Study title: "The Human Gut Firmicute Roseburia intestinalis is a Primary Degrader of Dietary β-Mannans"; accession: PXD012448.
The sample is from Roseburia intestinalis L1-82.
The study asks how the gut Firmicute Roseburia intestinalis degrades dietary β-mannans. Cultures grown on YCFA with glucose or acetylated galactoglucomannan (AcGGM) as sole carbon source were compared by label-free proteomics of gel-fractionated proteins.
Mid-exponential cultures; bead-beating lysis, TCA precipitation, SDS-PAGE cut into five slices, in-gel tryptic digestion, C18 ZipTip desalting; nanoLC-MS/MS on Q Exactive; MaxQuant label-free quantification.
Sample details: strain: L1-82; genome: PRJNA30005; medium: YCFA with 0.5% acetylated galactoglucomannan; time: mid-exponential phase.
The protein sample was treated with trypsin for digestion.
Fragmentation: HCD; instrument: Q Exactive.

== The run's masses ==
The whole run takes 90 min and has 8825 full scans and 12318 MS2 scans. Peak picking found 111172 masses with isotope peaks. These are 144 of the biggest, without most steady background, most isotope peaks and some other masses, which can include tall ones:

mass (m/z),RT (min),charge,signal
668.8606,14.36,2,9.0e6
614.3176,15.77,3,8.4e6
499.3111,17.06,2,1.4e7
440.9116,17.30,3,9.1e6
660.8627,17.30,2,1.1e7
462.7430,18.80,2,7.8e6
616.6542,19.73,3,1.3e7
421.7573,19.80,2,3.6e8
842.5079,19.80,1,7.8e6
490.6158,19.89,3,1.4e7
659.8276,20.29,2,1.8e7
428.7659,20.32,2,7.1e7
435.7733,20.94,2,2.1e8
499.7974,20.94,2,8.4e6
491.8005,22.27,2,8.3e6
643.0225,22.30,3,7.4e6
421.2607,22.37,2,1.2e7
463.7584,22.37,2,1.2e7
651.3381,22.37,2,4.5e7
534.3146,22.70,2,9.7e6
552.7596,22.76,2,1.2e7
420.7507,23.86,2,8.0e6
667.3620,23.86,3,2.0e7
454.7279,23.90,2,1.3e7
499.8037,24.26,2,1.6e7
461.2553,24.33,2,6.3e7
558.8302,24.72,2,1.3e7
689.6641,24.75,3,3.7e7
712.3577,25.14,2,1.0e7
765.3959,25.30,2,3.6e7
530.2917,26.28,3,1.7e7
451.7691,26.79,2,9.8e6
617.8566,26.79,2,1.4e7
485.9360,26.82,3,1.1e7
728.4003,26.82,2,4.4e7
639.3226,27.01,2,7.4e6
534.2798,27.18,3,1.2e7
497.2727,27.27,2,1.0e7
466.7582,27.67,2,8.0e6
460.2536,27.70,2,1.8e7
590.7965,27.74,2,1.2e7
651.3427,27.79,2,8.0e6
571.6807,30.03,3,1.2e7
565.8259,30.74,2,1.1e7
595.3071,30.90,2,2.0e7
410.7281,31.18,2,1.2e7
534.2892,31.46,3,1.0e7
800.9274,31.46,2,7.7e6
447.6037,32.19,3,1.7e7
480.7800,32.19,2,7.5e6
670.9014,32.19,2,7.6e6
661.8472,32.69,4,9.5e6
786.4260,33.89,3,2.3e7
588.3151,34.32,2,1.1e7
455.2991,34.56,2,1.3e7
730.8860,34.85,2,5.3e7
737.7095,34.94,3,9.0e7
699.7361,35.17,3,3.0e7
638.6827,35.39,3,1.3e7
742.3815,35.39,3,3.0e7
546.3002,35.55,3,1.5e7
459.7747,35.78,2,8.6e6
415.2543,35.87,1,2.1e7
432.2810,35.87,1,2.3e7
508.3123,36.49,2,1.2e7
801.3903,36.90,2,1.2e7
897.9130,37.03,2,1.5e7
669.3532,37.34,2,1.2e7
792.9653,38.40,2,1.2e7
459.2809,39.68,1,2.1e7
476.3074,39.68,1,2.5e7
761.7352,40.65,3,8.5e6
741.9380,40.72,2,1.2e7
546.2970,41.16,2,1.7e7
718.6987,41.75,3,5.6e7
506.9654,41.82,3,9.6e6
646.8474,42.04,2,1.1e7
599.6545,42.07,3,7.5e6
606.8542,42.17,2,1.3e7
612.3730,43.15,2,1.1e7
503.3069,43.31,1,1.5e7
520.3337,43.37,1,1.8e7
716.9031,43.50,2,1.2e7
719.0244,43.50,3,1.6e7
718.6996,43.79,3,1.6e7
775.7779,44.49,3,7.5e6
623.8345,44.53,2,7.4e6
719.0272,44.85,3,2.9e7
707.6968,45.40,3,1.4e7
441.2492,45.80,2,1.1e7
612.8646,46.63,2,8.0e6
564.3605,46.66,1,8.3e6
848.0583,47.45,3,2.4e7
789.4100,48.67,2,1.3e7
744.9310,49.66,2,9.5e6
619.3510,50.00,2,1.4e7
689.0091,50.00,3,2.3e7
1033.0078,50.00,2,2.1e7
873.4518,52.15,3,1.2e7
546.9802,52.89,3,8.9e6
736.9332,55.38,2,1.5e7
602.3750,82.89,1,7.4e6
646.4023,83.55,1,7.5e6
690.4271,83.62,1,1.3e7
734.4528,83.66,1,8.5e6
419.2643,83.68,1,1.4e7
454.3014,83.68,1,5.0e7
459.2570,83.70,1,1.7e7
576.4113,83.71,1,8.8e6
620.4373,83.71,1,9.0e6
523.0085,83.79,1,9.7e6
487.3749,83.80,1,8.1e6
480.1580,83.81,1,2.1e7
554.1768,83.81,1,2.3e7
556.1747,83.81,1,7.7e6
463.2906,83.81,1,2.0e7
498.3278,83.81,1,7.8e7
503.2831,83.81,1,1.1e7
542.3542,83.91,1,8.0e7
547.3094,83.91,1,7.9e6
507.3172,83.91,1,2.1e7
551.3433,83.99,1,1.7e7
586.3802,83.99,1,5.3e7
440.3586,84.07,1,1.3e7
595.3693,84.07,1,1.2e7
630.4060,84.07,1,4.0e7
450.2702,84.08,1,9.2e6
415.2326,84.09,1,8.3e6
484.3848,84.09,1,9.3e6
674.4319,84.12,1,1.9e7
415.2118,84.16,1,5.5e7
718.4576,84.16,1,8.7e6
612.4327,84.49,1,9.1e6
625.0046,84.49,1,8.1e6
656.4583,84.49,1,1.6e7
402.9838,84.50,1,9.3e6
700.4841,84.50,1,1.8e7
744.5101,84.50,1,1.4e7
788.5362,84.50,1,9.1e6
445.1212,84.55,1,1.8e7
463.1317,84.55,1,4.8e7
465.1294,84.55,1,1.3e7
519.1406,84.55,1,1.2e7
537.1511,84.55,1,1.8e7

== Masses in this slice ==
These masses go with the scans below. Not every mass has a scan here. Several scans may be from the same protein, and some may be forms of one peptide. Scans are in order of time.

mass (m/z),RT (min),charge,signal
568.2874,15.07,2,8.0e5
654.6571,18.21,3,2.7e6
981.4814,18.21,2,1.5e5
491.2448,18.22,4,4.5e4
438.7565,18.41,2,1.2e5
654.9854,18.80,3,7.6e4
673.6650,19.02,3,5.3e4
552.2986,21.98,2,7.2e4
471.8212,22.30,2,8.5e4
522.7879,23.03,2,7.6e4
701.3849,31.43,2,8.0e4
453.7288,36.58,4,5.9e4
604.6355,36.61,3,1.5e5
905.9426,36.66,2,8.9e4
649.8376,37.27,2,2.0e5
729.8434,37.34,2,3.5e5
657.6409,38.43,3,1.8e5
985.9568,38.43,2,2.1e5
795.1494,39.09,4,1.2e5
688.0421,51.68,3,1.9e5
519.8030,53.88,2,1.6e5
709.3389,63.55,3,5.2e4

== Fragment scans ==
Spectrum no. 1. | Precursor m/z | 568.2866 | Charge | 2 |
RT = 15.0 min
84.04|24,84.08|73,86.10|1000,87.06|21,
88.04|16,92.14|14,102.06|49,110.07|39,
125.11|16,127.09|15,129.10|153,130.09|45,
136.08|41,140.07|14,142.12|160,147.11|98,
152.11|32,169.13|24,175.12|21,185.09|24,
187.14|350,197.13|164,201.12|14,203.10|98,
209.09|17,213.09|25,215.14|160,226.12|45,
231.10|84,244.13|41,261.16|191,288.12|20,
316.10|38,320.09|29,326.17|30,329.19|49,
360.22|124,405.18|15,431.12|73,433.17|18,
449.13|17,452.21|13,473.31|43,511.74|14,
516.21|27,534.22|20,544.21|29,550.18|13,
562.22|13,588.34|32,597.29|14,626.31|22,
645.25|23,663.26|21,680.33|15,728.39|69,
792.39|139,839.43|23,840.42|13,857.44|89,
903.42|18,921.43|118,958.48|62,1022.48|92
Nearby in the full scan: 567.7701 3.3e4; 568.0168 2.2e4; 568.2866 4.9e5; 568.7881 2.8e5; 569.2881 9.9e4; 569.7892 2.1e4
Ions assigned: 147.11 (y1), 261.16 (y2), 360.22 (y3), 473.31 (y4), 588.34 (y5), 792.39 (y7), 921.43 (y8), 1022.48 (y9), 511.74 (y9++), 215.14 (b2), 663.26 (b6), 129.10 (y1-H2O), 130.09 (y1-NH3), 244.13 (y2-NH3), 728.39 (y7-CH4SO), 857.44 (y8-CH4SO), 903.42 (y8-H2O), 452.21 (y8-H2O++), 958.48 (y9-CH4SO), 197.13 (b2-H2O), 326.17 (b3-H2O), 645.25 (b6-H2O), 187.14 (a2), 203.10 (int TE-CO), 213.09 (int TE-H2O), 231.10 (int TE), 288.12 (int TEG), 320.09 (int GM[+15.9949]D), 433.17 (int GM[+15.9949]DI), 449.13 (int EGM[+15.9949]D), 84.04 (imm E-H2O), 84.08 (imm K-NH3), 86.10 (imm L/I), 87.06 (imm N), 88.04 (imm D), 102.06 (imm E)
Top hit: ITEGM[+15.9949]DIVNK, confident

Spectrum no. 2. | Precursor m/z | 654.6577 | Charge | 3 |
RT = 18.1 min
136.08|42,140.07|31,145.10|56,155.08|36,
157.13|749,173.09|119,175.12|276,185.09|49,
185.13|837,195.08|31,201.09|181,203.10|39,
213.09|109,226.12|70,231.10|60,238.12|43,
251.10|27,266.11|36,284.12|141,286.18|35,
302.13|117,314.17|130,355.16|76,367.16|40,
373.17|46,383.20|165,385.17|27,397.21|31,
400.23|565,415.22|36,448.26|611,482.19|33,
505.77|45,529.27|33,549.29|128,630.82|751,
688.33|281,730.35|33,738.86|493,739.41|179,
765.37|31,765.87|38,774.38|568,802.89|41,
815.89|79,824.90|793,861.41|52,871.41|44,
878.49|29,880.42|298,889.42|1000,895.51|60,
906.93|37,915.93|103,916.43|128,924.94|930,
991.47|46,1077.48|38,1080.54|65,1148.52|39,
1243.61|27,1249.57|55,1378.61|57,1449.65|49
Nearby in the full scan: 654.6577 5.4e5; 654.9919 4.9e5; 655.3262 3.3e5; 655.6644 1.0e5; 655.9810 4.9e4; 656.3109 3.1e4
Ions assigned: 175.12 (y1), 400.23 (y3), 529.27 (y4), 739.41 (y6), 895.51 (y7), 448.26 (y7++), 505.77 (y8++), 549.29 (y9++), 630.82 (y10++), 688.33 (y11++), 738.86 (y12++), 774.38 (y13++), 824.90 (y14++), 889.42 (y15++), 924.94 (y16++), 185.13 (b2), 314.17 (b3), 415.22 (b4), 383.20 (y3-NH3), 878.49 (y7-NH3), 1080.54 (y9-NH3), 1243.61 (y10-NH3), 730.35 (y12-NH3++), 765.37 (y13-H2O++), 765.87 (y13-NH3++), 815.89 (y14-H2O++), 880.42 (y15-H2O++), 915.93 (y16-H2O++), 916.43 (y16-NH3++), 397.21 (b4-H2O), 157.13 (a2), 286.18 (a3), 145.10 (int TA-CO), 155.08 (int TA-H2O), 173.09 (int TA), 201.09 (int AE), 203.10 (int ET-CO), 213.09 (int ET-H2O), 226.12 (int PQ), 231.10 (int ET), 251.10 (int YS), 284.12 (int AET-H2O), 302.13 (int AET), 355.16 (int EPQ), 373.17 (int AETA), 136.08 (imm Y)
Top hit: IAETATDYSDRPLEPQR, confident

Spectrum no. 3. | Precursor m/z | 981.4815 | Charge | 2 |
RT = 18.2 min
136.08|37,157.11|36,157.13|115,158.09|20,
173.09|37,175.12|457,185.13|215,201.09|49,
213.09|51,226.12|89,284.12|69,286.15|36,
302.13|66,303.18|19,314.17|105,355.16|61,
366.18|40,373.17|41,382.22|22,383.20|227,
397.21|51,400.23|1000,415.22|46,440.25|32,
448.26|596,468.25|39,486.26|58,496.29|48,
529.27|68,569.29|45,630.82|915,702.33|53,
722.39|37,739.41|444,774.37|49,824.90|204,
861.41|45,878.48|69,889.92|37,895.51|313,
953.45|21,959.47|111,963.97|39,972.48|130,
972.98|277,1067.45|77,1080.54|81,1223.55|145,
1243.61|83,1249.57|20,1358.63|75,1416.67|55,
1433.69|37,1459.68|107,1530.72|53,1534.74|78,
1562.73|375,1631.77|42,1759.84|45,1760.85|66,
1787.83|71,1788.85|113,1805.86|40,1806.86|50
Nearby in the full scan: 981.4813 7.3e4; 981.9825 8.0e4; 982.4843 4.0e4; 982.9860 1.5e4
Same neutral mass as scan 2, at another charge and at about the same time. The peaks in common include that scan's y1, y3, y4, y6, y7, y10++, y13++ and y14++.
Ions assigned: 175.12 (y1), 303.18 (y2), 400.23 (y3), 529.27 (y4), 739.41 (y6), 895.51 (y7), 630.82 (y10++), 774.37 (y13++), 824.90 (y14++), 185.13 (b2), 314.17 (b3), 415.22 (b4), 486.26 (b5), 702.33 (b7), 1067.45 (b10), 1223.55 (b11), 1433.69 (b13), 1562.73 (b14), 1787.83 (b16), 157.11 (y1-H2O), 158.09 (y1-NH3), 286.15 (y2-NH3), 382.22 (y3-H2O), 383.20 (y3-NH3), 722.39 (y6-NH3), 878.48 (y7-NH3), 1080.54 (y9-NH3), 1243.61 (y10-NH3), 1358.63 (y11-NH3), 1459.68 (y12-NH3), 1530.72 (y13-NH3), 1631.77 (y14-NH3), 397.21 (b4-H2O), 468.25 (b5-H2O), 569.29 (b6-H2O), 1416.67 (b13-NH3), 157.13 (a2), 1534.74 (a14), 1759.84 (a16), 972.48 (precursor-H2O++), 972.98 (precursor-NH3++), 173.09 (int TA), 201.09 (int AE), 226.12 (int PQ), 284.12 (int AET-H2O), 302.13 (int AET), 355.16 (int EPQ), 373.17 (int AETA), 496.29 (int RPLE), 136.08 (imm Y), 1760.85 (a16 isotope)
Top hit: IAETATDYSDRPLEPQR, confident

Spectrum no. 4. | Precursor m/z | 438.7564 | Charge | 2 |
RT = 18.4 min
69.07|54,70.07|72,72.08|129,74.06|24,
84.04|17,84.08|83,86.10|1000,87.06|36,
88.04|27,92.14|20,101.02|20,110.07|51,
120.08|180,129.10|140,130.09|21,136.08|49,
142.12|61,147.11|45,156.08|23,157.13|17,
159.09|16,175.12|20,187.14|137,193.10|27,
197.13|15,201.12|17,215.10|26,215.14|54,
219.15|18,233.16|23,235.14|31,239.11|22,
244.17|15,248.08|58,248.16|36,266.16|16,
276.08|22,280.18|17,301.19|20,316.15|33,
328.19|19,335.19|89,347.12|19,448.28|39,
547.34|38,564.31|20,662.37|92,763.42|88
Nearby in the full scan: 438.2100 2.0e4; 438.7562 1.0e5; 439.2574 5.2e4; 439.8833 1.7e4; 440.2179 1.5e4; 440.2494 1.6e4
Ions assigned: 147.11 (y1), 248.16 (y2), 335.19 (y3), 448.28 (y4), 547.34 (y5), 662.37 (y6), 763.42 (y7), 215.14 (b2), 129.10 (y1-H2O), 130.09 (y1-NH3), 197.13 (b2-H2O), 187.14 (a2), 201.12 (int LS), 215.10 (int DV), 316.15 (int TDV), 328.19 (int DVL), 72.08 (imm V), 74.06 (imm T), 84.08 (imm K-NH3), 86.10 (imm L/I), 88.04 (imm D)
Top hit: ITDVLSTK, confident

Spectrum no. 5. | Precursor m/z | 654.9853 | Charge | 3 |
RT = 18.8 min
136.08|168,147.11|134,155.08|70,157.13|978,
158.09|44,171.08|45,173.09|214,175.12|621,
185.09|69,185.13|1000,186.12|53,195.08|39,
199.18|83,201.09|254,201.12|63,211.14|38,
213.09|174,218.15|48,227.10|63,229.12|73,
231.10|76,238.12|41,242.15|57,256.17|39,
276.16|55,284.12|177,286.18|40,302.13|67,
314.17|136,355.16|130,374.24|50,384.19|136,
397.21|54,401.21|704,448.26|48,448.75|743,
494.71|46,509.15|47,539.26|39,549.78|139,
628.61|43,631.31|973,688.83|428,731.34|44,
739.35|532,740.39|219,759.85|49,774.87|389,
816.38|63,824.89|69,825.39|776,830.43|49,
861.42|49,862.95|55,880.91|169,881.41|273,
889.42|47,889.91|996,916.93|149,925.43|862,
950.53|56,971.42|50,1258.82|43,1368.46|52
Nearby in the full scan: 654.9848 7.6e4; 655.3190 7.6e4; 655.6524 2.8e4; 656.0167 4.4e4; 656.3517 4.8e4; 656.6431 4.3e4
Against scan 2, the neutral mass is about 0.98 Da heavier. Recurring here: that scan's b2, b3 and y1. Shifted by that mass, divided by the ion's charge: that scan's y3 to 401.21, y6 to 740.39, y7++ to 448.75, y9++ to 549.78, y10++ to 631.31.
Ions assigned: 175.12 (y1), 401.21 (y3), 740.39 (y6), 448.75 (y7++), 549.78 (y9++), 631.31 (y10++), 688.83 (y11++), 739.35 (y12++), 774.87 (y13++), 825.39 (y14++), 889.91 (y15++), 925.43 (y16++), 185.13 (b2), 314.17 (b3), 158.09 (y1-NH3), 384.19 (y3-NH3), 816.38 (y14-H2O++), 880.91 (y15-H2O++), 916.93 (y16-NH3++), 397.21 (b4-H2O), 157.13 (a2), 286.18 (a3), 155.08 (int TA-H2O), 173.09 (int TA), 201.09 (int AE), 211.14 (int PL), 213.09 (int ET-H2O), 227.10 (int EP), 231.10 (int ET), 284.12 (int AET-H2O), 302.13 (int AET), 136.08 (imm Y), 881.41 (y15-H2O++ isotope)
Top hit: IAETATDYSDRPLEPQ[+0.9840]R, confident

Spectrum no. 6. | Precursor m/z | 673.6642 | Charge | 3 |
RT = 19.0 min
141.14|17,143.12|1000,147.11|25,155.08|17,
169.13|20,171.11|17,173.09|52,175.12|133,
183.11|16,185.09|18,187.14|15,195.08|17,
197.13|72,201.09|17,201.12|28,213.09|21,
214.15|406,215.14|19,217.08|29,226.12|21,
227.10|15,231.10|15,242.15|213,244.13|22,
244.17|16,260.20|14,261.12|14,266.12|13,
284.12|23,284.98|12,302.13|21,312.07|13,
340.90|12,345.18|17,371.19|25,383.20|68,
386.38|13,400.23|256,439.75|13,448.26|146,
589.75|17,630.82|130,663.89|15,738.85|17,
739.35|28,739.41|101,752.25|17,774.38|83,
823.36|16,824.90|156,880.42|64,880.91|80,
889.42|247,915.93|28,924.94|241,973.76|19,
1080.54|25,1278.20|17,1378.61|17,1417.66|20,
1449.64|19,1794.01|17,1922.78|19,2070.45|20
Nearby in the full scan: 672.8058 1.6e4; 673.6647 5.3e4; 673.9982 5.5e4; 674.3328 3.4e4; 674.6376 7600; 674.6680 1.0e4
Against scan 2, this peptide measures about 57.02 Da heavier. The peaks in common include scan 2's y6, y7++, y10++, y12++, y13++, y14++, y15++ and y16++. Moved by the same mass: scan 2's b2 to 242.15, b3 to 371.19.
Ions assigned: 175.12 (y1), 400.23 (y3), 739.41 (y6), 448.26 (y7++), 630.82 (y10++), 738.85 (y12++), 774.38 (y13++), 824.90 (y14++), 889.42 (y15++), 924.94 (y16++), 171.11 (b1), 242.15 (b2), 371.19 (b3), 383.20 (y3-NH3), 439.75 (y7-NH3++), 1080.54 (y9-NH3), 880.42 (y15-H2O++), 880.91 (y15-NH3++), 915.93 (y16-H2O++), 143.12 (a1), 214.15 (a2), 155.08 (int TA-H2O), 173.09 (int TA), 201.09 (int AE), 213.09 (int ET-H2O), 217.08 (int TD), 226.12 (int PQ), 227.10 (int EP), 231.10 (int ET), 284.12 (int AET-H2O), 302.13 (int AET), 739.35 (y12++ isotope)
Top hit: [+57.0215]-IAETATDYSDRPLEPQR, fairly confident

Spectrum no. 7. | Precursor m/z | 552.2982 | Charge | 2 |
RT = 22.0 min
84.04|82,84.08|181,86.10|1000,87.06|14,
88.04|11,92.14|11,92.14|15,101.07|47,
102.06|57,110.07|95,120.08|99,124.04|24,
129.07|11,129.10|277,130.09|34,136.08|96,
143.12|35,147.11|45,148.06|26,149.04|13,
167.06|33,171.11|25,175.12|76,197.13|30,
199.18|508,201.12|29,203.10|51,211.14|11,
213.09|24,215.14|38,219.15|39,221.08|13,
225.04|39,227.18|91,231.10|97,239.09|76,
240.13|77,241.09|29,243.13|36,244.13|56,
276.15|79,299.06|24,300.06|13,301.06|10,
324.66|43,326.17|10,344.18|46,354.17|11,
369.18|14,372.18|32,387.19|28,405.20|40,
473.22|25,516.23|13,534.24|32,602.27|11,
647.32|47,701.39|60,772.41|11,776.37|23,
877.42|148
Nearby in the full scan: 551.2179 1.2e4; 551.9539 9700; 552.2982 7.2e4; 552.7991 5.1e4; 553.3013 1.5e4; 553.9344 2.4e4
Ions assigned: 148.06 (y1), 276.15 (y2), 405.20 (y3), 534.24 (y4), 647.32 (y5), 776.37 (y6), 877.42 (y7), 227.18 (b2), 387.19 (y3-H2O), 516.23 (y4-H2O), 199.18 (a2), 197.13 (int IT-H2O), 203.10 (int TE-CO), 213.09 (int TE-H2O), 215.14 (int IT), 231.10 (int TE), 243.13 (int EL), 326.17 (int ITE-H2O), 344.18 (int ITE), 354.17 (int ELE-H2O), 372.18 (int ELE), 473.22 (int TELE), 84.04 (imm E-H2O), 84.08 (imm K-NH3), 86.10 (imm L/I), 102.06 (imm E)
Top hit: LITELEEKE, confident

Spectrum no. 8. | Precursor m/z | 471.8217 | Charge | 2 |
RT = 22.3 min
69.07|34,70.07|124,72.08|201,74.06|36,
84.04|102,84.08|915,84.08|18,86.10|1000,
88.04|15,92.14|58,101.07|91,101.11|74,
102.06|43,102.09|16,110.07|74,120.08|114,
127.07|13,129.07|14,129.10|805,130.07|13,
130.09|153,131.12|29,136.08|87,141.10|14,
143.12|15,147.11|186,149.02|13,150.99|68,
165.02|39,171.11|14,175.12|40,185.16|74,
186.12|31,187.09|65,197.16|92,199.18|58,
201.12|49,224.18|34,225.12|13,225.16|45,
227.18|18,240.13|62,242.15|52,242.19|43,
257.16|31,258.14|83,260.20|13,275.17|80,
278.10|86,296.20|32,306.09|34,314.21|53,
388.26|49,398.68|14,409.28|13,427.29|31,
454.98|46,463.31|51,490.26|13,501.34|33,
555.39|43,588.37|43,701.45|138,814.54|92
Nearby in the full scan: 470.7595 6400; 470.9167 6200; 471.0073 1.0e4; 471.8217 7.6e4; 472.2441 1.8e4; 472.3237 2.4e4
Ions assigned: 147.11 (y1), 275.17 (y2), 388.26 (y3), 501.34 (y4), 588.37 (y5), 701.45 (y6), 814.54 (y7), 242.19 (b2), 555.39 (b5), 129.10 (y1-H2O), 130.09 (y1-NH3), 257.16 (y2-H2O), 258.14 (y2-NH3), 224.18 (b2-H2O), 225.16 (b2-NH3), 101.11 (a1), 463.31 (precursor-NH3++), 296.20 (int LLS-H2O), 314.21 (int LLS), 427.29 (int LLSL), 84.04 (imm Q-NH3), 84.08 (imm K-NH3), 86.10 (imm L/I), 101.07 (imm Q)
Top hit: KLLSLLQK, confident

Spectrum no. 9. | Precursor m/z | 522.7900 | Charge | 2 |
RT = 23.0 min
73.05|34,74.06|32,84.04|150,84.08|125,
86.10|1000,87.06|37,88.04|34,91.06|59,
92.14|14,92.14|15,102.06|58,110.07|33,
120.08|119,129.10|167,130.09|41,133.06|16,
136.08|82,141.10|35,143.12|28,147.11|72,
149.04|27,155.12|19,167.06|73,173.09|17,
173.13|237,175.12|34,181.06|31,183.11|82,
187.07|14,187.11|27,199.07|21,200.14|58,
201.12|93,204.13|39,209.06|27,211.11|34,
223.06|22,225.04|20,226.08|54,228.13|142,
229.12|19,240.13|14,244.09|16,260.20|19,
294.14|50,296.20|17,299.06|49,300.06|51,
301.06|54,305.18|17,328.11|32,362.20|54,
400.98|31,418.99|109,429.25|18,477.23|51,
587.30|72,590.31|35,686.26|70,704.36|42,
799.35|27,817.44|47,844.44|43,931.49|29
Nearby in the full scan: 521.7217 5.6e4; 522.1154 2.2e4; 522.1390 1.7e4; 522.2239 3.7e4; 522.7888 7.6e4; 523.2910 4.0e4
Ions assigned: 147.11 (y1), 204.13 (y2), 305.18 (y3), 362.20 (y4), 477.23 (y5), 590.31 (y6), 704.36 (y7), 817.44 (y8), 931.49 (y9), 228.13 (b2), 129.10 (y1-H2O), 130.09 (y1-NH3), 187.11 (y2-NH3), 211.11 (b2-NH3), 200.14 (a2), 201.12 (int ID-CO), 229.12 (int ID), 74.06 (imm T), 84.08 (imm K-NH3), 86.10 (imm L/I), 87.06 (imm N), 88.04 (imm D)
Top hit: INLNIDGTGK, confident

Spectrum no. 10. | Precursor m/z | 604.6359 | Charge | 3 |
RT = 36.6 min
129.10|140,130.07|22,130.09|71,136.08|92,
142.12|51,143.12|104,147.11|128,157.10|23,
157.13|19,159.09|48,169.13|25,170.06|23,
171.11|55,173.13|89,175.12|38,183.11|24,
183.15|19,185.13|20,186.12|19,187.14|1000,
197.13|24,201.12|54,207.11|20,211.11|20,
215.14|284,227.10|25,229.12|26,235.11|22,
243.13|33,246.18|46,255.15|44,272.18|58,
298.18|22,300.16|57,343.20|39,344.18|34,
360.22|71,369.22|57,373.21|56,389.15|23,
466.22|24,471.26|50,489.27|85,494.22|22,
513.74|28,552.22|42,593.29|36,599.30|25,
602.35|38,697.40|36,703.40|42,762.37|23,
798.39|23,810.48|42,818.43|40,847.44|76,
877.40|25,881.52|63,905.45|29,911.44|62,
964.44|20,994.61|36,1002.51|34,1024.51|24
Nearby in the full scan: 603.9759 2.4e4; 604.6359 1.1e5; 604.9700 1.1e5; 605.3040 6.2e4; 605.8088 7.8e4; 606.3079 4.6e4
Ions assigned: 147.11 (y1), 373.21 (y3), 599.30 (y5), 300.16 (y5++), 762.37 (y6), 877.40 (y7), 201.12 (b2), 129.10 (y1-H2O), 130.09 (y1-NH3), 183.11 (b2-H2O), 173.13 (a2), 136.08 (imm Y)
Top hit: TVTVETFGVDYPEPEK as its M+1 isotope, fairly confident

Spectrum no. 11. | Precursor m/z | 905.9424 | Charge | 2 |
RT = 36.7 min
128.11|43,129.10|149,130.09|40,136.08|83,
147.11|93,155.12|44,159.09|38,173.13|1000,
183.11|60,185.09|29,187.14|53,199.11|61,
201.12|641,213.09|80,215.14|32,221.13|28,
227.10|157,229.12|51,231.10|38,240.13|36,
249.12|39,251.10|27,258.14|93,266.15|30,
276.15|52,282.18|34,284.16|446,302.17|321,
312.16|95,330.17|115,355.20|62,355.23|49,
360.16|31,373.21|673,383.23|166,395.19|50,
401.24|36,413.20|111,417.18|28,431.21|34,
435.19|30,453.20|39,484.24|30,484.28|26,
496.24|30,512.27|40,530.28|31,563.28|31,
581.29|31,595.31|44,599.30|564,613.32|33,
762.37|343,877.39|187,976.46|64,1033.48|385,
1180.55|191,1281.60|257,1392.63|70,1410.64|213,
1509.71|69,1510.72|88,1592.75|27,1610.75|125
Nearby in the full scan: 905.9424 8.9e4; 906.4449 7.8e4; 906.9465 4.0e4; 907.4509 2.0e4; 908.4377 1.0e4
Ions assigned: 147.11 (y1), 276.15 (y2), 373.21 (y3), 599.30 (y5), 762.37 (y6), 877.39 (y7), 976.46 (y8), 1033.48 (y9), 1180.55 (y10), 1281.60 (y11), 1410.64 (y12), 1509.71 (y13), 1610.75 (y14), 201.12 (b2), 302.17 (b3), 401.24 (b4), 530.28 (b5), 129.10 (y1-H2O), 130.09 (y1-NH3), 258.14 (y2-H2O), 355.20 (y3-H2O), 484.24 (y4-H2O), 581.29 (y5-H2O), 1392.63 (y12-H2O), 1592.75 (y14-H2O), 183.11 (b2-H2O), 284.16 (b3-H2O), 383.23 (b4-H2O), 512.27 (b5-H2O), 613.32 (b6-H2O), 173.13 (a2), 199.11 (int PE-CO), 213.09 (int ET-H2O), 221.13 (int TF-CO), 227.10 (int PE), 229.12 (int VE), 231.10 (int ET), 249.12 (int TF), 312.16 (int TVE-H2O), 330.17 (int TVE), 431.21 (int TVET), 435.19 (int ETFG), 453.20 (int PEPE), 136.08 (imm Y), 1510.72 (y13 isotope)
Top hit: TVTVETFGVDYPEPEK, confident

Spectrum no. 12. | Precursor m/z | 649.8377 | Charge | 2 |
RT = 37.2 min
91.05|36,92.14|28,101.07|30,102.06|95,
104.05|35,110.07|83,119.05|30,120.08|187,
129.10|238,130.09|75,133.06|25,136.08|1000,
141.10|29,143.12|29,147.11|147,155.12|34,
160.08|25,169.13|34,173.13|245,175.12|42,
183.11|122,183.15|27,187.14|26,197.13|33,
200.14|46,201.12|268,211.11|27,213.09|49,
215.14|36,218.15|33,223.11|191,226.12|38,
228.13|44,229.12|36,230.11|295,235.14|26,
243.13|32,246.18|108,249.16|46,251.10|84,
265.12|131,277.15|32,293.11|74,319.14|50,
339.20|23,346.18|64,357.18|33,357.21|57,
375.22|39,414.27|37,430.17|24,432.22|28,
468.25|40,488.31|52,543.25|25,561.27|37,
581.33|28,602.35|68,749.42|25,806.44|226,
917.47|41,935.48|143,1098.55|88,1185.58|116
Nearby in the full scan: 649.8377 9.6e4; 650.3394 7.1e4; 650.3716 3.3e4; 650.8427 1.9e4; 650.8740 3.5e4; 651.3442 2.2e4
Ions assigned: 147.11 (y1), 246.18 (y2), 375.22 (y3), 488.31 (y4), 602.35 (y5), 749.42 (y6), 806.44 (y7), 935.48 (y8), 468.25 (y8++), 1098.55 (y9), 1185.58 (y10), 201.12 (b2), 129.10 (y1-H2O), 130.09 (y1-NH3), 357.21 (y3-H2O), 917.47 (y8-H2O), 183.11 (b2-H2O), 346.18 (b3-H2O), 173.13 (a2), 200.14 (int NL-CO), 211.11 (int EV-H2O), 215.14 (int LE-CO), 223.11 (int SY-CO), 228.13 (int NL), 229.12 (int EV), 243.13 (int LE), 251.10 (int SY), 265.12 (int YE-CO), 293.11 (int YE), 319.14 (int GFN), 357.18 (int NLE), 432.22 (int GFNL), 102.06 (imm E), 120.08 (imm F), 136.08 (imm Y)
Top hit: ISYEGFNLEVK, confident

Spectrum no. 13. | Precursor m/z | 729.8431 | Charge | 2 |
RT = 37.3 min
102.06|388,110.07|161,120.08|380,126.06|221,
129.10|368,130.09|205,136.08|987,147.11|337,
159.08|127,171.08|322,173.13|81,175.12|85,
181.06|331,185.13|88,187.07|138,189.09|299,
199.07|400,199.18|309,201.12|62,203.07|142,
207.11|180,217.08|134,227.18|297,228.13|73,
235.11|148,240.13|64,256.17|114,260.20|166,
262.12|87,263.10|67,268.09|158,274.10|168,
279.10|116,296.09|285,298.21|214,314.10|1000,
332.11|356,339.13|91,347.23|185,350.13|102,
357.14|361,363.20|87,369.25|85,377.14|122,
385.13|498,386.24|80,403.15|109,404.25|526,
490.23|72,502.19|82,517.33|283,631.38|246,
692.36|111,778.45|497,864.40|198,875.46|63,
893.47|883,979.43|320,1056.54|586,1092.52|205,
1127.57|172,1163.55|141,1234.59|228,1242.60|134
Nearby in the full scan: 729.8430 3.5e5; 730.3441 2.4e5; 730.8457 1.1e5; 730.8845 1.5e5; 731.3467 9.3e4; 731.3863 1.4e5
Ions assigned: 147.11 (y1), 260.20 (y2), 347.23 (y3), 404.25 (y4), 517.33 (y5), 631.38 (y6), 778.45 (y7), 893.47 (y8), 1056.54 (y9), 1127.57 (y10), 1242.60 (y11), 217.08 (b2), 332.11 (b3), 403.15 (b4), 129.10 (y1-H2O), 130.09 (y1-NH3), 386.24 (y4-H2O), 875.46 (y8-H2O), 199.07 (b2-H2O), 314.10 (b3-H2O), 385.13 (b4-H2O), 102.06 (a1), 189.09 (a2), 159.08 (int DA-CO), 173.13 (int SI-CO), 187.07 (int DA), 201.12 (int SI), 203.07 (int SD), 207.11 (int AY-CO), 228.13 (int NL), 235.11 (int AY), 262.12 (int FN), 263.10 (int DF), 274.10 (int SDA), 279.10 (int YD), 350.13 (int DAY), 377.14 (int DFN), 490.23 (int DFNL), 120.08 (imm F), 136.08 (imm Y)
Top hit: ESDAYDFNLGSIK, confident

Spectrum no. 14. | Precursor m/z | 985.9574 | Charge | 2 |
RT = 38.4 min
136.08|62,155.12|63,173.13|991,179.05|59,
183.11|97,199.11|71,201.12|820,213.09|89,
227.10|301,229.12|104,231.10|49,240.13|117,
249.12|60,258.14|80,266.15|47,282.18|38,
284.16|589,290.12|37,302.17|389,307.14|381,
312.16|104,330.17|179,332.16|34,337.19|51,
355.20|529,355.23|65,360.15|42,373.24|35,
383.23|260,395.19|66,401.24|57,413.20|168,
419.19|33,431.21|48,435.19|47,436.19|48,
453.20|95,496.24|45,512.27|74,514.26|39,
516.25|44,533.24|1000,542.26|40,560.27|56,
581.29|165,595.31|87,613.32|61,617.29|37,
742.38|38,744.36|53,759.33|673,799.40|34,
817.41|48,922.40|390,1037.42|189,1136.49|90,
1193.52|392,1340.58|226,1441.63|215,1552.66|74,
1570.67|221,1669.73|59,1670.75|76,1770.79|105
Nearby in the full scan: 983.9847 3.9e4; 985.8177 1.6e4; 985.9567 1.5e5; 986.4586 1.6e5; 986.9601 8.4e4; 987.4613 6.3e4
Compared with scan 11, the neutral mass is about 160.03 Da heavier. The peaks in common include that scan's b2, b3 and b4. Shifted by that mass: that scan's y1 to 307.14 (y2 here), y2 to 436.19 (y3 here), y3 to 533.24 (y4 here), y5 to 759.33 (y6 here), y6 to 922.40 (y7 here).
Ions assigned: 179.05 (y1), 307.14 (y2), 436.19 (y3), 533.24 (y4), 759.33 (y6), 922.40 (y7), 1037.42 (y8), 1136.49 (y9), 1193.52 (y10), 1340.58 (y11), 1441.63 (y12), 1570.67 (y13), 1770.79 (y15), 201.12 (b2), 302.17 (b3), 401.24 (b4), 290.12 (y2-NH3), 1552.66 (y13-H2O), 183.11 (b2-H2O), 284.16 (b3-H2O), 383.23 (b4-H2O), 512.27 (b5-H2O), 613.32 (b6-H2O), 817.41 (b8-H2O), 173.13 (a2), 373.24 (a4), 199.11 (int PE-CO), 213.09 (int ET-H2O), 227.10 (int PE), 229.12 (int VE), 231.10 (int ET), 240.13 (int EK-H2O), 249.12 (int TF), 258.14 (int EK), 312.16 (int TVE-H2O), 330.17 (int TVE), 337.19 (int PEK-H2O), 355.20 (int PEK), 419.19 (int FGVD), 435.19 (int ETFG), 453.20 (int PEPE), 581.29 (int PEPEK), 136.08 (imm Y)
Top hit: TVTVETFGVDYPEPEKC[+57.0215], confident

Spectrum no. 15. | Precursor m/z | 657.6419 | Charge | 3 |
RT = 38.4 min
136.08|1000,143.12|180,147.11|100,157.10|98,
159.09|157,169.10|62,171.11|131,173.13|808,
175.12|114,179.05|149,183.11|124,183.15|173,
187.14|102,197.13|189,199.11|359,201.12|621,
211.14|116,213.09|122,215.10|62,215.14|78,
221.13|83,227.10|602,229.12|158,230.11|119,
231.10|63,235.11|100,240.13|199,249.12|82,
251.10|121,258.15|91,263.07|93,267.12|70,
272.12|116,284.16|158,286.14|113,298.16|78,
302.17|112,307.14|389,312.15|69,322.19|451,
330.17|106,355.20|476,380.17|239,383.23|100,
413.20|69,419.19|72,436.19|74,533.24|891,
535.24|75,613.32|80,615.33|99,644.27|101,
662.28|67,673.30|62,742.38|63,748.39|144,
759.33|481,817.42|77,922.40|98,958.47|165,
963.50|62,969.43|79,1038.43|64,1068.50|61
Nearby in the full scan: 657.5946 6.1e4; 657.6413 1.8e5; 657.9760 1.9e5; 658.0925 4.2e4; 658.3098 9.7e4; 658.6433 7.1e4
The same neutral mass as scan 14, in a different charge state and at about the same time. Recurring here: scan 14's b2, b3, y1, y2, y3, y4, y6 and y7.
Ions assigned: 179.05 (y1), 307.14 (y2), 436.19 (y3), 533.24 (y4), 267.12 (y4++), 662.28 (y5), 759.33 (y6), 380.17 (y6++), 922.40 (y7), 201.12 (b2), 302.17 (b3), 644.27 (y5-H2O), 183.11 (b2-H2O), 284.16 (b3-H2O), 383.23 (b4-H2O), 613.32 (b6-H2O), 817.42 (b8-H2O), 173.13 (a2), 157.10 (int GV), 199.11 (int PE-CO), 213.09 (int ET-H2O), 215.10 (int VD), 221.13 (int TF-CO), 227.10 (int PE), 229.12 (int VE), 231.10 (int ET), 240.13 (int EK-H2O), 249.12 (int TF), 258.15 (int EK), 272.12 (int GVD), 312.15 (int TVE-H2O), 330.17 (int TVE), 355.20 (int PEK), 419.19 (int FGVD), 136.08 (imm Y)
Top hit: TVTVETFGVDYPEPEKC[+57.0215], confident

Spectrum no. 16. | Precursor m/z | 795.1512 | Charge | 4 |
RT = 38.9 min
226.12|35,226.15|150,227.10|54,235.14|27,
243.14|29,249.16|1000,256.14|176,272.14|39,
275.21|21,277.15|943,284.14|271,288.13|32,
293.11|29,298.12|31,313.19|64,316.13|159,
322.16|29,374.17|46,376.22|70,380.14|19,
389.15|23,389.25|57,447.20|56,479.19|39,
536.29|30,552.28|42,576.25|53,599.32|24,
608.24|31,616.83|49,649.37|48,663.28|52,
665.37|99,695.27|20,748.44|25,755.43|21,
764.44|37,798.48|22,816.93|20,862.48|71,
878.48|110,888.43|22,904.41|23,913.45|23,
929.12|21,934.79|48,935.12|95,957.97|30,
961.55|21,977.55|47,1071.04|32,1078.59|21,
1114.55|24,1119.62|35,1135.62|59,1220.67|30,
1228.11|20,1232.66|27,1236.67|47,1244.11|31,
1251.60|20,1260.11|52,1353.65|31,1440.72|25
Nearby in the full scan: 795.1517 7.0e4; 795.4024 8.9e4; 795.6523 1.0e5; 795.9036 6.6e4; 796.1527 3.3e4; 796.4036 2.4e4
Ions assigned: none
Top hit: unknown

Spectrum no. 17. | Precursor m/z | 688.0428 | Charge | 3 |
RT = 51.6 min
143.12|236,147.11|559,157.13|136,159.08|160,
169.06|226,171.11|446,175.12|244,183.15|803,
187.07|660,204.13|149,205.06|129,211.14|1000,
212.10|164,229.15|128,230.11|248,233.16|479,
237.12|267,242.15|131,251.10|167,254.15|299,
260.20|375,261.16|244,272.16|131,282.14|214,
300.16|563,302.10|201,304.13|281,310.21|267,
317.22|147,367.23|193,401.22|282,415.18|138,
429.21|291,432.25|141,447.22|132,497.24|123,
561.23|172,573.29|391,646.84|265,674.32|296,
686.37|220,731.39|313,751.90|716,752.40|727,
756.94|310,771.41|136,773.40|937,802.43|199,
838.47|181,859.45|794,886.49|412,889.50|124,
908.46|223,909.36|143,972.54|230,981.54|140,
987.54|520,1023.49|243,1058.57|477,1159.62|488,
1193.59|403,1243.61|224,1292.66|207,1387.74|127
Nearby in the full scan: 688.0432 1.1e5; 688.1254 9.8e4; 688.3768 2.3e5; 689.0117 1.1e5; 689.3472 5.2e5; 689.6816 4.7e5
Ions assigned: 147.11 (y1), 260.20 (y2), 771.41 (y6), 908.46 (y7), 1023.49 (y8), 1193.59 (y10), 1292.66 (y11), 646.84 (y11++), 751.90 (y13++), 187.07 (b2), 300.16 (b3), 447.22 (b4), 1387.74 (y12-H2O), 169.06 (b2-H2O), 282.14 (b3-H2O), 429.21 (b4-H2O), 159.08 (a2), 272.16 (a3), 310.21 (int PLV), 367.23 (int PLVG), 752.40 (y13++ isotope)
Top hit: EGIFIPLVGIDHYNYAIK, confident
Likely co-fragmented peptide: TQSAFSDDGLAIGAGLEDLGK (3+, m/z 689.01): 204.13 (y2), 230.11 (b2), 317.22 (y3), 432.25 (y4), 731.39 (y7), 802.43 (y8), 859.45 (y9), 909.36 (b9), 972.54 (y10)

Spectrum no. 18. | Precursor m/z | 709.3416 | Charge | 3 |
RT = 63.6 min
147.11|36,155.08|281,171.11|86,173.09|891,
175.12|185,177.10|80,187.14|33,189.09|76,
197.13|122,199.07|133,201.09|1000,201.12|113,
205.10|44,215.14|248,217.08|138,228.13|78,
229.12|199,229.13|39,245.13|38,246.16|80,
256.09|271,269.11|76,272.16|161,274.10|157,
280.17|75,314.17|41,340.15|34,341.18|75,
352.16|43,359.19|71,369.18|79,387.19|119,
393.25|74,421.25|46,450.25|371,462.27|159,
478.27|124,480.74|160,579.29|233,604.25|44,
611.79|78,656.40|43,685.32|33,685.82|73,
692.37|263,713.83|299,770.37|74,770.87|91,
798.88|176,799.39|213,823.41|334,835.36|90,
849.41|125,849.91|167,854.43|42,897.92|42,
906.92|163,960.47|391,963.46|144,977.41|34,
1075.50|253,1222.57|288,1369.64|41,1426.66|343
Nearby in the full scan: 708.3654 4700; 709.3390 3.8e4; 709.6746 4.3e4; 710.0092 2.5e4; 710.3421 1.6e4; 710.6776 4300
Ions assigned: 175.12 (y1), 246.16 (y2), 450.25 (y4), 579.29 (y5), 692.37 (y6), 823.41 (y7), 960.47 (y8), 480.74 (y8++), 1075.50 (y9), 1222.57 (y10), 611.79 (y10++), 1369.64 (y11), 685.32 (y11++), 1426.66 (y12), 713.83 (y12++), 770.37 (y13++), 798.88 (y14++), 849.41 (y15++), 906.92 (y16++), 963.46 (y17++), 201.09 (b2), 314.17 (b3), 229.13 (y2-NH3), 897.92 (y16-H2O++), 173.09 (a2), 171.11 (int GI), 177.10 (int GF-CO), 189.09 (int DT-CO), 199.07 (int DT-H2O), 201.12 (int ID-CO), 205.10 (int GF), 217.08 (int DT), 228.13 (int GIG), 229.12 (int ID), 256.09 (int DTG-H2O), 269.11 (int HM), 272.16 (int TGI), 274.10 (int DTG), 387.19 (int IDTG), 770.87 (y13++ isotope), 799.39 (y14++ isotope), 849.91 (y15++ isotope)
Top hit: AEIDTGIGFFDHMLEGFAR, confident

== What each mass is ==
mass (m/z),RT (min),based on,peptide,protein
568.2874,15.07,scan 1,ITEGM[+15.9949]DIVNK,ppiB
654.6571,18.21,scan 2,IAETATDYSDRPLEPQR,ppiB
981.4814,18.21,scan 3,IAETATDYSDRPLEPQR,ppiB
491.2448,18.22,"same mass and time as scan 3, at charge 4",IAETATDYSDRPLEPQR,ppiB
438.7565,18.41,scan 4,ITDVLSTK,hisB
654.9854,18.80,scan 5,IAETATDYSDRPLEPQ[+0.9840]R,ppiB
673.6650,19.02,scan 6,[+57.0215]-IAETATDYSDRPLEPQR,ppiB
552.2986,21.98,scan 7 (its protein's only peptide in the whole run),LITELEEKE,MazG nucleotide pyrophosphohydrolase domain protein (C7GHK4) (rests on one peptide)
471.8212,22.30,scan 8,KLLSLLQK,Uncharacterized protein (A0AAQ2Z5W6)
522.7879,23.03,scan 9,INLNIDGTGK,hisB
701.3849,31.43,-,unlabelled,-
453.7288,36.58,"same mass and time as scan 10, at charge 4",TVTVETFGVDYPEPEK as its M+1 isotope,ppiB
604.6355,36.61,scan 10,TVTVETFGVDYPEPEK as its M+1 isotope,ppiB
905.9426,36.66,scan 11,TVTVETFGVDYPEPEK,ppiB
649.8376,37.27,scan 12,ISYEGFNLEVK,Uncharacterized protein (A0AAQ2Z5W6)
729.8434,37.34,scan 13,ESDAYDFNLGSIK,Uncharacterized protein (A0AAQ2Z5W6)
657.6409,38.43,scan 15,TVTVETFGVDYPEPEKC[+57.0215],ppiB
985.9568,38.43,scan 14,TVTVETFGVDYPEPEKC[+57.0215],ppiB
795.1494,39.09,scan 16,unlabelled,-
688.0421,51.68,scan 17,EGIFIPLVGIDHYNYAIK,Uncharacterized protein (A0AAQ2Z5W6)
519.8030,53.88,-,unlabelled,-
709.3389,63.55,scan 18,AEIDTGIGFFDHMLEGFAR,hisB

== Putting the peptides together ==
- Scans 1, 2, 3, 5, 6, 10, 11, 14 and 15: 4 peptides of Peptidyl-prolyl cis-trans isomerase (ppiB, C7G6M5). These scans cover residues 127-153 and 156-172 of its 172 residues.
- Scans 4, 9 and 18: 3 peptides of Imidazoleglycerol-phosphate dehydratase (hisB, C7G7R9). These scans cover residues 35-63 and 202-209 of its 212 residues.
- Scans 8, 12, 13 and 17: 4 peptides of Uncharacterized protein (RIL182_01332, A0AAQ2Z5W6). These scans cover residues 33-40, 51-68, 84-94 and 205-217 of its 217 residues.